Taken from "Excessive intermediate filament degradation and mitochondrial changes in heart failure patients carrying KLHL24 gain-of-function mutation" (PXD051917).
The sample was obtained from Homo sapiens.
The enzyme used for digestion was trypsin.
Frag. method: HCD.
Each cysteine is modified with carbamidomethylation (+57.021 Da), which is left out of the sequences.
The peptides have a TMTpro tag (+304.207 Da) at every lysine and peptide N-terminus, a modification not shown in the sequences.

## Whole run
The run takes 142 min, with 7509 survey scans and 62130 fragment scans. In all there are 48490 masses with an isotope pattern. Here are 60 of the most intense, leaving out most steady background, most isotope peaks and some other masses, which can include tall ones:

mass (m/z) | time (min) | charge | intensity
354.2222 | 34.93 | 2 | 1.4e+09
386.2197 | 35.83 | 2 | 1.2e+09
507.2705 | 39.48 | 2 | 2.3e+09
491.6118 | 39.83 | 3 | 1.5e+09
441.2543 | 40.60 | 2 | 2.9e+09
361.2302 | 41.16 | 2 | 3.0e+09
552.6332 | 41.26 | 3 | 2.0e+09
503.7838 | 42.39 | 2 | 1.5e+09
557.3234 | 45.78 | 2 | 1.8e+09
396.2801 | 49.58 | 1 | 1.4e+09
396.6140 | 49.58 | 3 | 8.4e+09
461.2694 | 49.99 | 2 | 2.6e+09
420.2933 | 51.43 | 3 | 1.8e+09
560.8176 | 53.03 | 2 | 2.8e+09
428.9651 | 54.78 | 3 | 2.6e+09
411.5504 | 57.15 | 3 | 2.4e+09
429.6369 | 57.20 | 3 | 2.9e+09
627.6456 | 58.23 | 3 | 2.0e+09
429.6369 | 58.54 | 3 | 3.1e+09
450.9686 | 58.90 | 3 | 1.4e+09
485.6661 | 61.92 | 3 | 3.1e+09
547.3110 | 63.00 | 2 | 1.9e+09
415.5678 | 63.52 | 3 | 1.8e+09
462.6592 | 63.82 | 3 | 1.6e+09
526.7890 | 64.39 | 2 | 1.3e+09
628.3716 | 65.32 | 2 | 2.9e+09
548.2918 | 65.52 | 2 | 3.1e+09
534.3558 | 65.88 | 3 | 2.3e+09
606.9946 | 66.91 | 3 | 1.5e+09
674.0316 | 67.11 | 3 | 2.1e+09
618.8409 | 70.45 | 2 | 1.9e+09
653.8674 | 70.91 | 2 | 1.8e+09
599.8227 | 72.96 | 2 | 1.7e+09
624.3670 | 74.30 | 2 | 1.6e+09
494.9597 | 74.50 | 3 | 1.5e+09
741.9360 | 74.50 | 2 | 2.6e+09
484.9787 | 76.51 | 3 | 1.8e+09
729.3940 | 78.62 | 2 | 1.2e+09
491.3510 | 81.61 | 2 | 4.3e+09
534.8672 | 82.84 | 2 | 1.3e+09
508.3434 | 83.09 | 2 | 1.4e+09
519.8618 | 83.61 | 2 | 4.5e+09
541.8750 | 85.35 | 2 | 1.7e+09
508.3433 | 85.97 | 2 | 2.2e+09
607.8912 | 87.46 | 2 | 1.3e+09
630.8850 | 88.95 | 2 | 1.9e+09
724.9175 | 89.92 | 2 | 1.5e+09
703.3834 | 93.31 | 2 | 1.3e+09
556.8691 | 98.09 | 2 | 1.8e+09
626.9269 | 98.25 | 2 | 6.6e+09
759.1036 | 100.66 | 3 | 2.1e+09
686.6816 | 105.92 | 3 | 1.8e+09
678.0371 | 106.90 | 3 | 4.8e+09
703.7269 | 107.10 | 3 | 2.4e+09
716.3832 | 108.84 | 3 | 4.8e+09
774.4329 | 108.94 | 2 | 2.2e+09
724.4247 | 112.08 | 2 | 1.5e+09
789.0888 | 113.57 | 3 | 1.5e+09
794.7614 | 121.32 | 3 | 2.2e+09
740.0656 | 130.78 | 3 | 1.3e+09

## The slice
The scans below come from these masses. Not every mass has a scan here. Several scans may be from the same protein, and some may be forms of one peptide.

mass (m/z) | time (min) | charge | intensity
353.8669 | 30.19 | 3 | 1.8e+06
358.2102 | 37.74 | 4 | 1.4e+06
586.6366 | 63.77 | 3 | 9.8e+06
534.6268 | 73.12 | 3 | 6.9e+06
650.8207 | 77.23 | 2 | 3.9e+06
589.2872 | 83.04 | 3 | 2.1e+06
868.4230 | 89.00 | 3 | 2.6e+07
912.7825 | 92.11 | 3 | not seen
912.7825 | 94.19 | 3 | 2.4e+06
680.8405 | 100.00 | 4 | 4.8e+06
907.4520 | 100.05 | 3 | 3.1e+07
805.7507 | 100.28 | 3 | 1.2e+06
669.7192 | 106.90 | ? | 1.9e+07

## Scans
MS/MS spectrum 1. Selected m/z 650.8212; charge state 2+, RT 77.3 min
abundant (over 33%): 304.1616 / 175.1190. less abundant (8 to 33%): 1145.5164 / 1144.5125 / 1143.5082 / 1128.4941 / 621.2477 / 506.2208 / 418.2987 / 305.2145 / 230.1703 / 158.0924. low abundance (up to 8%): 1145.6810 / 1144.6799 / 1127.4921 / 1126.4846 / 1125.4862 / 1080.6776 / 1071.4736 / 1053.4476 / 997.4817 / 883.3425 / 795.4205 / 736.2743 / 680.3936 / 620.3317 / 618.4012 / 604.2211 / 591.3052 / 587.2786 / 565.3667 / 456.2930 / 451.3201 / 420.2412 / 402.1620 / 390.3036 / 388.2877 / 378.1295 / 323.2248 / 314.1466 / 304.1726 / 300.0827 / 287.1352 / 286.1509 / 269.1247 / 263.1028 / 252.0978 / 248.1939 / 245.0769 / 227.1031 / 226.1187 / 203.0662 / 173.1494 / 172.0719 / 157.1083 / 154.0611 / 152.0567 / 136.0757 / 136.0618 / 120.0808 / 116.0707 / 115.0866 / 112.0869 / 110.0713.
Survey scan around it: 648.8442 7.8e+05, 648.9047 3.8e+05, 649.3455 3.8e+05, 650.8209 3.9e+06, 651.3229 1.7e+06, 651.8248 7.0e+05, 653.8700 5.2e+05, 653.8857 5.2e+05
Peak identities: 112.09: imm(R-NH3) | 120.08: imm(F) | 157.11: y1-H2O | 158.09: y1-NH3 | 175.12: y1 | 203.07: internal-DS | 245.08: internal-DE | 263.10: internal-FD | 286.15: y2-H2O | 287.14: y2-NH3 | 304.16: y2 | 305.21: intact tag | 378.13: internal-FDD | 390.30: a1 | 402.16: y3-NH3 | 418.30: b1 | 506.22: y4 | 565.37: b2 | 604.22: y5-NH3 | 621.25: y5 | 680.39: b3 | 736.27: y6 | 795.42: b4 | 883.34: y7 | 997.48: b6
Sequences that fit: {"LFDDSDER": "99%"}
From: 17S U2 SnRNP complex component HTATSF1 (HTATSF1, O43719)

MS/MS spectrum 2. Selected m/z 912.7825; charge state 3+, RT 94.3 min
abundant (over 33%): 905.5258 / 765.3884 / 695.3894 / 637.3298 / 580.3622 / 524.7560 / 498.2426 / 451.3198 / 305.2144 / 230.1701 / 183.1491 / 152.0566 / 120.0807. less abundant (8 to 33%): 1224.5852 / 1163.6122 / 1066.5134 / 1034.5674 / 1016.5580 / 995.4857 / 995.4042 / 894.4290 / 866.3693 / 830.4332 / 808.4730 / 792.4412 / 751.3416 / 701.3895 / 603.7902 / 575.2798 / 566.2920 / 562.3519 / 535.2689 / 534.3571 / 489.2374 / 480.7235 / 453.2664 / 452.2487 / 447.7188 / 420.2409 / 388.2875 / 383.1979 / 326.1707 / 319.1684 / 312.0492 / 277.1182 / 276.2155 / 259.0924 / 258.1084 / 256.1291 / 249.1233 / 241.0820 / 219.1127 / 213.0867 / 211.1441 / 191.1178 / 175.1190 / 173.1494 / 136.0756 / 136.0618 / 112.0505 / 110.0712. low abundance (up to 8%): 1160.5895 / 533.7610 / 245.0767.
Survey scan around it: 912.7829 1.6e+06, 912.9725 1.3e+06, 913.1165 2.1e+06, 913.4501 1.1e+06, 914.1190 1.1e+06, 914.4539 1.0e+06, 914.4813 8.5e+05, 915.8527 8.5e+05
Peak identities: 120.08: imm(F) | 183.15: internal-PI-CO | 191.12: internal-AF-CO | 211.14: internal-PI | 219.11: internal-AF | 241.08: internal-EE-H2O | 245.08: internal-DE | 249.12: internal-FE-CO | 258.11: internal-QE | 259.09: internal-EE | 277.12: internal-FE | 305.21: intact tag | 326.17: internal-PID | 451.32: y1 | 452.25: b1 | 453.27: y5 2+ | 562.35: y2-H2O | 566.29: b2 | 580.36: y2 | 637.33: b3 | 695.39: y3 | 701.39: b4-CH4SO | 765.39: b4 | 808.47: y4 | 830.43: b5-CH4SO | 894.43: b5 | 905.53: y5 | 995.49: b6 | 1016.56: y6-H2O | 1034.57: y6 | 1066.51: b7 | 1160.59: b9-CH4SO | 1163.61: y7 | 1224.59: b9
Sequences that fit: {"M[Oxidation]NAQETATGMAFEEPIDEK": "99%"}
From: 17S U2 SnRNP complex component HTATSF1 (HTATSF1, O43719)

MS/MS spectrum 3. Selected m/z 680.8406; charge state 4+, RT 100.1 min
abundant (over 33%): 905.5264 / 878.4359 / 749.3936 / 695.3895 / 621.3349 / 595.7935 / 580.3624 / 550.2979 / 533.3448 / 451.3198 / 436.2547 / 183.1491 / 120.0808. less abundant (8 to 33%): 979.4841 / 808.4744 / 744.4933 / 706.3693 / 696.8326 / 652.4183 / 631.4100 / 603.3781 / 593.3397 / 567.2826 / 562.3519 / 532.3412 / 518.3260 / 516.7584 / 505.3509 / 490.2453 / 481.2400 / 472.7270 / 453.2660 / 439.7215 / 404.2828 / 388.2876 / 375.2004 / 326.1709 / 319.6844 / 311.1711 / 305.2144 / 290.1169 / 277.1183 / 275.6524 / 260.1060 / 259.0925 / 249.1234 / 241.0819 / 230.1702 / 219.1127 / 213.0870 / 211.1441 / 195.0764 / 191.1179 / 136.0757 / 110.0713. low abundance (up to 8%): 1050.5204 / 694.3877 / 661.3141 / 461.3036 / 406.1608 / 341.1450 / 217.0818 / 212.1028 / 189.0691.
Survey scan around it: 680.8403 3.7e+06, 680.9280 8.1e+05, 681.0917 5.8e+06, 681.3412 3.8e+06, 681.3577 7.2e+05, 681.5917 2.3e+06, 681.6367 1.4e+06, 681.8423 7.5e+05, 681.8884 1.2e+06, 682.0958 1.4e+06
Relative to scan 2, this peptide measures about 15.99 Da lighter. The peaks in common include that scan's y1, y2, y3, y4, y5 and y5 2+. Shifted by that mass: that scan's b1 to 436.25, b2 to 550.30, b3 to 621.33, b4 to 749.39, b5 to 878.44.
Peak identities: 120.08: imm(F) | 183.15: internal-PI-CO | 189.07: internal-GM | 191.12: internal-AF-CO | 211.14: internal-PI | 219.11: internal-AF | 241.08: internal-EE-H2O | 249.12: internal-FE-CO | 259.09: internal-EE | 260.11: internal-GMA | 277.12: internal-FE | 290.12: internal-TGM | 305.21: intact tag | 326.17: internal-PID | 406.16: internal-FEE | 436.25: b1 | 451.32: y1 | 453.27: y5 2+ | 550.30: b2 | 562.35: y2-H2O | 580.36: y2 | 593.34: a3 | 621.33: b3 | 695.39: y3 | 749.39: b4 | 808.47: y4 | 878.44: b5 | 905.53: y5 | 979.48: b6 | 1050.52: b7
Sequences that fit: {"MNAQETATGMAFEEPIDEK": "99%"}
From: 17S U2 SnRNP complex component HTATSF1 (HTATSF1, O43719)

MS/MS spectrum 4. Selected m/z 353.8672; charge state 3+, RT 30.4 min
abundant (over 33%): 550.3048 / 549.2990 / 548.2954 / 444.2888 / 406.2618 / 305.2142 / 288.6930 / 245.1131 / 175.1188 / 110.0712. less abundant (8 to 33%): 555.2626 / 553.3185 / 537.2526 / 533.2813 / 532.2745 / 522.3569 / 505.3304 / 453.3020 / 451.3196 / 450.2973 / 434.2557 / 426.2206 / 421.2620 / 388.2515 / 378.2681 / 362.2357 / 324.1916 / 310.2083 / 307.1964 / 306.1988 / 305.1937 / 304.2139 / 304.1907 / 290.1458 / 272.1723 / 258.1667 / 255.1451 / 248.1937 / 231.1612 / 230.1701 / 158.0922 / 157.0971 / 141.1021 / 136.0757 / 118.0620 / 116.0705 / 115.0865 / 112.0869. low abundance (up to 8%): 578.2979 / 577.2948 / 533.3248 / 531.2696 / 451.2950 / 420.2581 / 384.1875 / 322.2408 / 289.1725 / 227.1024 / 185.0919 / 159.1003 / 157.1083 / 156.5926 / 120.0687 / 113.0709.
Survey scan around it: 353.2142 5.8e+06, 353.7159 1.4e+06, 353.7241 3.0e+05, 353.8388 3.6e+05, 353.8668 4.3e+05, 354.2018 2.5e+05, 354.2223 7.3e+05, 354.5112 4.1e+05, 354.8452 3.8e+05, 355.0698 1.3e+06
Peak identities: 110.07: imm(H) | 112.09: imm(R-NH3) | 156.59: y2 2+ | 157.11: y1-H2O | 158.09: y1-NH3 | 175.12: y1 | 305.21: intact tag | 378.27: a1 | 406.26: b1 | 426.22: y4 | 505.33: b2 | 537.25: y5-H2O | 555.26: y5
Sequences that fit: {"TVEGGHR": "98%"}
From: Prohibitin-2 (PHB2, Q99623)

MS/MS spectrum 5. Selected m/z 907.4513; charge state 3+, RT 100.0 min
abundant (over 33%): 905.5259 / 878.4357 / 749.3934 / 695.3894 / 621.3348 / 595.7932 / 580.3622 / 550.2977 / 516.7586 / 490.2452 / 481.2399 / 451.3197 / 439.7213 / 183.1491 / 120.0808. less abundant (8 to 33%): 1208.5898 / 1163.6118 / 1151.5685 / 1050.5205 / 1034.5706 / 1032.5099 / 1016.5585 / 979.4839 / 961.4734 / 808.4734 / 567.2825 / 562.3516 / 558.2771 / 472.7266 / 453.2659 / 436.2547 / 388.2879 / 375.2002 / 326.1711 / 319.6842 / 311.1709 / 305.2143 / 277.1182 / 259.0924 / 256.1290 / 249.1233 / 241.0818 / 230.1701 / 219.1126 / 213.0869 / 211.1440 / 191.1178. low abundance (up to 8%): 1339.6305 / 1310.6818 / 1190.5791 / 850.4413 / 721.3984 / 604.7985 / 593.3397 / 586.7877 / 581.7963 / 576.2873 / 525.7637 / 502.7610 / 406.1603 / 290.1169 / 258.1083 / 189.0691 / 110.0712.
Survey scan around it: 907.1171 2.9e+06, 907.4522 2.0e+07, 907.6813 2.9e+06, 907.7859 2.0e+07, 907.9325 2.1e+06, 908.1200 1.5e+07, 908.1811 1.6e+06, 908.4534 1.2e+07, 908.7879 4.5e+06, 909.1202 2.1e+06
The same neutral mass as scan 3, at another charge and at about the same time. The peaks in common include scan 3's b6, b7, y1, y2, y3, y4, y5 and y5 2+.
Peak identities: 120.08: imm(F) | 183.15: internal-PI-CO | 189.07: internal-GM | 191.12: internal-AF-CO | 211.14: internal-PI | 219.11: internal-AF | 241.08: internal-EE-H2O | 249.12: internal-FE-CO | 258.11: internal-QE | 259.09: internal-EE | 277.12: internal-FE | 290.12: internal-TGM | 305.21: intact tag | 326.17: internal-PID | 406.16: internal-FEE | 436.25: b1 | 451.32: y1 | 453.27: y5 2+ | 550.30: b2 | 562.35: y2-H2O | 580.36: y2 | 593.34: a3 | 621.33: b3 | 695.39: y3 | 721.40: a4 | 749.39: b4 | 808.47: y4 | 850.44: a5 | 878.44: b5 | 905.53: y5 | 961.47: b6-H2O | 979.48: b6 | 1016.56: y6-H2O | 1032.51: b7-H2O | 1034.57: y6 | 1050.52: b7 | 1151.57: b8 | 1163.61: y7 | 1190.58: b9-H2O | 1208.59: b9 | 1310.68: y8 | 1339.63: b10
Sequences that fit: {"MNAQETATGMAFEEPIDEK": "99%"}
From: 17S U2 SnRNP complex component HTATSF1 (HTATSF1, O43719)

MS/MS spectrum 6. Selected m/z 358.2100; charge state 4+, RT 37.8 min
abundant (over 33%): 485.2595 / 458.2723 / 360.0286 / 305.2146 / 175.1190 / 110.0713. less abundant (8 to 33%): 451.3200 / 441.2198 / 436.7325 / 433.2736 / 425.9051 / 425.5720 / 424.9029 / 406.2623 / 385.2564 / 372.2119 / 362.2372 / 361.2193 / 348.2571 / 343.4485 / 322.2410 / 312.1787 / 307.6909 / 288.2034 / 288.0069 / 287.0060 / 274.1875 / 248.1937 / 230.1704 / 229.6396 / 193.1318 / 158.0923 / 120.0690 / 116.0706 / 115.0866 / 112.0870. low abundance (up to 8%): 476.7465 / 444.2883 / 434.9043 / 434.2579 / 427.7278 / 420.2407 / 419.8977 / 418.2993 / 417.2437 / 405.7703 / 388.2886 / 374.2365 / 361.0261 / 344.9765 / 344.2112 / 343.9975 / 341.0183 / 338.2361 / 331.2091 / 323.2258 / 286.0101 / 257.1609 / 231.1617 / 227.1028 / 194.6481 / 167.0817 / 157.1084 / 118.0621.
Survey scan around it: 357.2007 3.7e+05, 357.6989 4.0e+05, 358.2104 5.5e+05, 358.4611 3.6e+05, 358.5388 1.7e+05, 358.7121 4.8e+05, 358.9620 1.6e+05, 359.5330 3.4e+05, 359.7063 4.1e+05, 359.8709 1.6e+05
Peak identities: 112.09: imm(R-NH3) | 157.11: y1-H2O | 158.09: y1-NH3 | 175.12: y1 | 229.64: y4 2+ | 231.16: b1 2+ | 257.16: y2-NH3 | 274.19: y2 | 305.21: intact tag | 307.69: y5 2+ | 344.21: b3 2+ | 361.22: y3 | 372.21: y6 2+ | 427.73: y7-H2O 2+ | 436.73: y7 2+ | 458.27: y4 | 476.75: y8-NH3 2+ | 485.26: y8 2+
Sequences that fit: {"RPEERPSVR": "99%"}
From: Serine/threonine-protein kinase Nek4 (NEK4, P51957)

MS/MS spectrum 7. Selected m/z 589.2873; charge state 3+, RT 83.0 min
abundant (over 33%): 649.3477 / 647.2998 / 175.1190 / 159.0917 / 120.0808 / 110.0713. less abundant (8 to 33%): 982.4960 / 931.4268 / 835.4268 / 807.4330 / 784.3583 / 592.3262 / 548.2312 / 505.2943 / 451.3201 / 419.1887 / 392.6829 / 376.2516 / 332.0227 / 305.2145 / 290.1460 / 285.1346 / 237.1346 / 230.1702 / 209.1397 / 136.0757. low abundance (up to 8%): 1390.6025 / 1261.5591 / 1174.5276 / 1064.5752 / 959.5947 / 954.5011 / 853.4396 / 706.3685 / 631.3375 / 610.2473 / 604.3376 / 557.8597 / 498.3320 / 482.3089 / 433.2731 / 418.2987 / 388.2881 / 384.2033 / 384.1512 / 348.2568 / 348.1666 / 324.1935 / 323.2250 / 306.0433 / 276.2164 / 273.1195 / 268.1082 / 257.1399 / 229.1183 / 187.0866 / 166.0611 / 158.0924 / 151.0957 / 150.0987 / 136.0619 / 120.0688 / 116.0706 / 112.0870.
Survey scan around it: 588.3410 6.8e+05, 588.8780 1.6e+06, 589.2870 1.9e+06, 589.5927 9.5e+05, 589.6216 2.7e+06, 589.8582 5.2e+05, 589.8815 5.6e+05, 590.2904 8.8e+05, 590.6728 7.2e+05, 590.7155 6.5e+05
Peak identities: 110.07: imm(H) | 112.09: imm(R-NH3) | 120.08: imm(F) | 158.09: y1-NH3 | 159.09: imm(W) | 175.12: y1 | 209.14: internal-HV-CO | 229.12: internal-VE | 237.13: internal-HV | 257.14: internal-FH-CO | 273.12: y2-NH3 | 285.13: internal-FH | 290.15: y2 | 305.21: intact tag | 348.26: a1 | 376.25: b1 | 384.20: internal-FHV | 392.68: y6 2+ | 419.19: y3 | 505.29: b2 | 548.23: y4 | 592.33: b3 | 631.34: b4-H2O | 647.30: y5 | 649.35: b4 | 784.36: y6 | 807.43: a5 | 835.43: b5 | 931.43: y7 | 954.50: a6 | 982.50: b6 | 1174.53: y9 | 1261.56: y10 | 1390.60: y11
Sequences that fit: {"AESGWFHVEEDR": "99%"}
From: 17S U2 SnRNP complex component HTATSF1 (HTATSF1, O43719)

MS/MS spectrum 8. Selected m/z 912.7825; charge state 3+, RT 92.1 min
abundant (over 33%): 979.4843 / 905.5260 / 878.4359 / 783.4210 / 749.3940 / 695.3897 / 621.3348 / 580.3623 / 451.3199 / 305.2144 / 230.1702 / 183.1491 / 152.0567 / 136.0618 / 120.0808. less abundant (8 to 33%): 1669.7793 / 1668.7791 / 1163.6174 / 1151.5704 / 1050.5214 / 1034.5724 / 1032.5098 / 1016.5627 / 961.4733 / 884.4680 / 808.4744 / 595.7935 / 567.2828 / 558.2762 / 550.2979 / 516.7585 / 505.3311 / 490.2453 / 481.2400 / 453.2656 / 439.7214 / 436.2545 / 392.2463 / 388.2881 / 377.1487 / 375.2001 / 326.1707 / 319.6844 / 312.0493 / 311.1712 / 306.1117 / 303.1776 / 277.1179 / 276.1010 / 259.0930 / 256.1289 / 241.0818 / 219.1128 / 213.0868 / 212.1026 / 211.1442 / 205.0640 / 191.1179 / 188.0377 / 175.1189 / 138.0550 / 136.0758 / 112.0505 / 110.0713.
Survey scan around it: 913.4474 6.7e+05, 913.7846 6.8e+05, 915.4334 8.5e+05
Same precursor as scan 2, but 2 min earlier. A modification may sit on another residue here, which would move the fragments between the two sites. Shared peaks include that scan's y1, y2, y3, y4, y5, y5 2+, y6 and y7.
Peak identities: 120.08: imm(F) | 183.15: internal-PI-CO | 191.12: internal-AF-CO | 205.06: internal-GM[Oxidation] | 211.14: internal-PI | 219.11: internal-AF | 241.08: internal-EE-H2O | 259.09: internal-EE | 276.10: internal-GM[Oxidation]A | 277.12: internal-FE | 305.21: intact tag | 306.11: internal-TGM[Oxidation] | 326.17: internal-PID | 377.15: internal-ATGM[Oxidation] | 436.25: b1 | 451.32: y1 | 453.27: y5 2+ | 550.30: b2 | 580.36: y2 | 621.33: b3 | 695.39: y3 | 749.39: b4 | 808.47: y4 | 878.44: b5 | 905.53: y5 | 961.47: b6-H2O | 979.48: b6 | 1016.56: y6-H2O | 1032.51: b7-H2O | 1034.57: y6 | 1050.52: b7 | 1151.57: b8 | 1163.62: y7
Sequences that fit: {"MNAQETATGM[Oxidation]AFEEPIDEK": "99%"}
From: 17S U2 SnRNP complex component HTATSF1 (HTATSF1, O43719)

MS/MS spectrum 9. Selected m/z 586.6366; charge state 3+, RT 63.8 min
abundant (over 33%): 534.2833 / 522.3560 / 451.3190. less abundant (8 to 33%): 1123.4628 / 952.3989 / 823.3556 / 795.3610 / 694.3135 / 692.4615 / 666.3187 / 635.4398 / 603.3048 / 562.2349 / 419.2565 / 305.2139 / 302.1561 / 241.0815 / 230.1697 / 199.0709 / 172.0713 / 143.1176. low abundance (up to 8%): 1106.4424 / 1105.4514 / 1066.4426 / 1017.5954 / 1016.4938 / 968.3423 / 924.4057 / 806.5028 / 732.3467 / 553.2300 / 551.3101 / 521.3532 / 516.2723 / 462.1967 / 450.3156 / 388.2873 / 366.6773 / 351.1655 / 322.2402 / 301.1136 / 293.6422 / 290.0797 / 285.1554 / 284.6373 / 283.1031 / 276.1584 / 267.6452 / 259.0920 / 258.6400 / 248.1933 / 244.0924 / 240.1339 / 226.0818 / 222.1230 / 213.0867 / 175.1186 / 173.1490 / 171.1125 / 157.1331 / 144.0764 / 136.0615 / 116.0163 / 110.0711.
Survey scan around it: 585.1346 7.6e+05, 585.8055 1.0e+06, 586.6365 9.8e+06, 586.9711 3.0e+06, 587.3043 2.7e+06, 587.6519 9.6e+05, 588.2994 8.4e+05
Peak identities: 143.12: internal-GL-CO | 144.08: internal-NG-CO | 171.11: internal-GL | 172.07: internal-NG | 226.08: internal-EN-H2O | 241.08: internal-EE-H2O | 244.09: internal-EN | 259.09: internal-EE | 283.10: internal-ENG-H2O | 285.16: internal-NGL | 290.08: internal-CE | 301.11: internal-ENG | 305.21: intact tag | 419.26: b1 | 451.32: y1 | 516.27: b2-H2O | 522.36: y2 | 534.28: b2 | 635.44: y3 | 666.32: a3 | 692.46: y4 | 694.31: b3 | 795.36: a4 | 806.50: y5 | 823.36: b4 | 924.41: a5 | 952.40: b5 | 1066.44: b6 | 1105.45: b7-H2O | 1106.44: b7-NH3 | 1123.46: b7
Sequences that fit: {"NDCEENGLAK": "99%"}
From: 17S U2 SnRNP complex component HTATSF1 (HTATSF1, O43719)

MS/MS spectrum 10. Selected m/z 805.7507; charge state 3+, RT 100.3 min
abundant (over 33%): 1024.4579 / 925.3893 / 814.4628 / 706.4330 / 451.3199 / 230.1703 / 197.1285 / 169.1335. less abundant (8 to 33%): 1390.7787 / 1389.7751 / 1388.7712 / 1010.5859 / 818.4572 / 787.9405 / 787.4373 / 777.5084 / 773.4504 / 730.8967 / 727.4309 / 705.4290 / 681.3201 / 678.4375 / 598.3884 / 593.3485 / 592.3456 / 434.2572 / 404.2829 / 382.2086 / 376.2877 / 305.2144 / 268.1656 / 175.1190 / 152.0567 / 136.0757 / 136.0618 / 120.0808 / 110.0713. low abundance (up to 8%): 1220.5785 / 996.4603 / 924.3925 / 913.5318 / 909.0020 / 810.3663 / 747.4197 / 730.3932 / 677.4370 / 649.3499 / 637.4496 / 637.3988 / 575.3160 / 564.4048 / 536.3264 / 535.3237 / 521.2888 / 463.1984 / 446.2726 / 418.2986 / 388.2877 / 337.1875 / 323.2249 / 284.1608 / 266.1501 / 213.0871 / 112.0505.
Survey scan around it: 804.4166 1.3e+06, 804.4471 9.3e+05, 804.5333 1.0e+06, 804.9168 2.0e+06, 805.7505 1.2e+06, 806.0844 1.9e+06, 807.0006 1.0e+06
Peak identities: 120.08: imm(F) | 266.15: internal-PVS-H2O | 268.17: internal-PVA | 284.16: internal-PVS | 305.21: intact tag | 382.21: internal-PVAN | 434.26: b1 | 451.32: y1 | 521.29: b2 | 598.39: y2 | 681.32: b3 | 727.43: y3 | 810.37: b4 | 814.46: y4 | 913.53: y5 | 925.39: b5 | 996.46: a6 | 1010.59: y6 | 1024.46: b6 | 1220.58: b8
Sequences that fit: {"ESCEDVPVANPVSEFK": "99%"}
From: Serine/threonine-protein kinase Nek4 (NEK4, P51957)

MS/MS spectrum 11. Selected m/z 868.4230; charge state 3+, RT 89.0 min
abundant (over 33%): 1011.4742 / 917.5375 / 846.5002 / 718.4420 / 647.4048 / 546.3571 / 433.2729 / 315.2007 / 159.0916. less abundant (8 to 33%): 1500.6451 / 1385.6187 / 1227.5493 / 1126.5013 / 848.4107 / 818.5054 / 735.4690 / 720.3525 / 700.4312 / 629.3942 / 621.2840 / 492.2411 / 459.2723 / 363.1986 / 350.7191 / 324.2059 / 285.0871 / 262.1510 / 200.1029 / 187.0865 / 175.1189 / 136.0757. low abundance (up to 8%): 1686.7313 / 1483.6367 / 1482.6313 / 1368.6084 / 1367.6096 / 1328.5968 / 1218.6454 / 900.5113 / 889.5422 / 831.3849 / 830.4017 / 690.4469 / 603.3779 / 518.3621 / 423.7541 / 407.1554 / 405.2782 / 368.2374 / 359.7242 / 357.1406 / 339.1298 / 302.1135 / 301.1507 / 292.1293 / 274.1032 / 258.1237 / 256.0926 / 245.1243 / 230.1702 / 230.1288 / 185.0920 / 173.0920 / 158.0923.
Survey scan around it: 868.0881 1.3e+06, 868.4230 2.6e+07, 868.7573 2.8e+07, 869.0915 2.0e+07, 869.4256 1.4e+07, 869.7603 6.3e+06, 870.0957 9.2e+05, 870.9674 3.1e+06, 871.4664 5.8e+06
Peak identities: 136.08: imm(Y) | 158.09: y1-NH3 | 159.09: imm(W) | 173.09: internal-TA | 175.12: y1 | 200.10: internal-AQ | 230.13: internal-AW-CO | 245.12: y2-NH3 | 256.09: internal-DGT-H2O | 258.12: internal-AW | 262.15: y2 | 274.10: internal-DGT | 292.13: internal-YQ | 301.15: internal-TAQ | 302.11: internal-WD | 363.20: y3 | 405.28: a1 | 407.16: internal-DYQ | 433.27: b1 | 492.24: y4 | 518.36: a2 | 546.36: b2 | 621.28: y5 | 629.39: b3-H2O | 647.40: b3 | 690.45: a4 | 700.43: b4-H2O | 718.44: b4 | 720.35: y6 | 818.51: a5 | 830.40: y7-H2O | 831.38: y7-NH3 | 846.50: b5 | 848.41: y7 | 889.54: a6 | 900.51: b6-NH3 | 917.54: b6 | 1011.47: y8 | 1126.50: y9 | 1218.65: b8 | 1227.55: y10 | 1328.60: y11 | 1367.61: y12-H2O | 1368.61: y12-H2O 13C | 1385.62: y12 | 1482.63: y13-H2O | 1483.64: y13-H2O 13C | 1500.65: y13 | 1686.73: y14
Sequences that fit: {"QITAQAWDGTTDYQVEETSR": "99%"}
From: 17S U2 SnRNP complex component HTATSF1 (HTATSF1, O43719)

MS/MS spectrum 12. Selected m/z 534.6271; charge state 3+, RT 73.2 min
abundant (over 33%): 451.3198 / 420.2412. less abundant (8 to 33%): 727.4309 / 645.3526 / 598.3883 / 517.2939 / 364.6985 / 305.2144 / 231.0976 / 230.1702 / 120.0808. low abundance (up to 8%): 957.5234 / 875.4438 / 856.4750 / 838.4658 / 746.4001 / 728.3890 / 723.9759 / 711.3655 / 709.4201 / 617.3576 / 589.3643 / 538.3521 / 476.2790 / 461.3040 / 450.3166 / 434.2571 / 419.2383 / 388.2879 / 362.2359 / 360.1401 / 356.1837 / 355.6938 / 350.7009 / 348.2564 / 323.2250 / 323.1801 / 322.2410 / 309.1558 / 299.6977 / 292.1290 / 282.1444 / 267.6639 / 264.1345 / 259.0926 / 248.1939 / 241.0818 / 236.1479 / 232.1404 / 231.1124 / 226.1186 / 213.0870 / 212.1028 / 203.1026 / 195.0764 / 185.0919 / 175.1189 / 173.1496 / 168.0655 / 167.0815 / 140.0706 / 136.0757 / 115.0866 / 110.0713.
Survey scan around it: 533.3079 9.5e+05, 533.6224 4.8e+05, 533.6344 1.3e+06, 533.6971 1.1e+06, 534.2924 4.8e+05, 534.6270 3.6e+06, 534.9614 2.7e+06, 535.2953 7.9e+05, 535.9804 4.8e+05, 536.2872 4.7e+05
Peak identities: 120.08: imm(F) | 203.10: internal-TE-CO | 213.09: internal-TE-H2O | 226.12: internal-PQ | 231.10: internal-TE | 241.08: internal-EE-H2O | 259.09: internal-EE | 299.70: y2 2+ | 305.21: intact tag | 360.14: internal-TEE | 420.24: b1 | 451.32: y1 | 517.29: b2 | 598.39: y2 | 617.36: a3 | 645.35: b3 | 709.42: y3-H2O | 727.43: y3 | 728.39: b4-H2O | 746.40: b4 | 838.47: y4-H2O | 856.48: y4 | 875.44: b5 | 957.52: y5
Sequences that fit: {"DPQTEEFK": "99%"}
From: 17S U2 SnRNP complex component HTATSF1 (HTATSF1, O43719)

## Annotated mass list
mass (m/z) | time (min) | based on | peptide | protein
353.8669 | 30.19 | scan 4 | TVEGGHR | PHB2
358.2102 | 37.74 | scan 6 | RPEERPSVR | NEK4
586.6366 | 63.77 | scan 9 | NDCEENGLAK | HTATSF1
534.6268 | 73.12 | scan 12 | DPQTEEFK | HTATSF1
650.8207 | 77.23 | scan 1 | LFDDSDER | HTATSF1
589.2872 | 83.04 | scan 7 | AESGWFHVEEDR | HTATSF1
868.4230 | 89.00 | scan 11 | QITAQAWDGTTDYQVEETSR | HTATSF1
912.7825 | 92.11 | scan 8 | MNAQETATGM[Oxidation]AFEEPIDEK | HTATSF1
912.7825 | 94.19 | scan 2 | M[Oxidation]NAQETATGMAFEEPIDEK | HTATSF1
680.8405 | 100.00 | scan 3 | MNAQETATGMAFEEPIDEK | HTATSF1
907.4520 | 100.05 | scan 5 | MNAQETATGMAFEEPIDEK | HTATSF1
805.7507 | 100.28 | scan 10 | ESCEDVPVANPVSEFK | NEK4
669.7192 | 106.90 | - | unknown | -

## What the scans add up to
- Scans 1, 2, 3, 5, 7, 8, 9, 11 and 12: 6 peptides of 17S U2 SnRNP complex component HTATSF1 (HTATSF1, O43719). These scans cover residues 120-131, 162-169, 341-360, 411-429, 510-519 and 717-724 of its 755 residues.
- Scans 6 and 10: 2 peptides of Serine/threonine-protein kinase Nek4 (NEK4, P51957). These scans cover residues 245-253 and 722-737 of its 841 residues.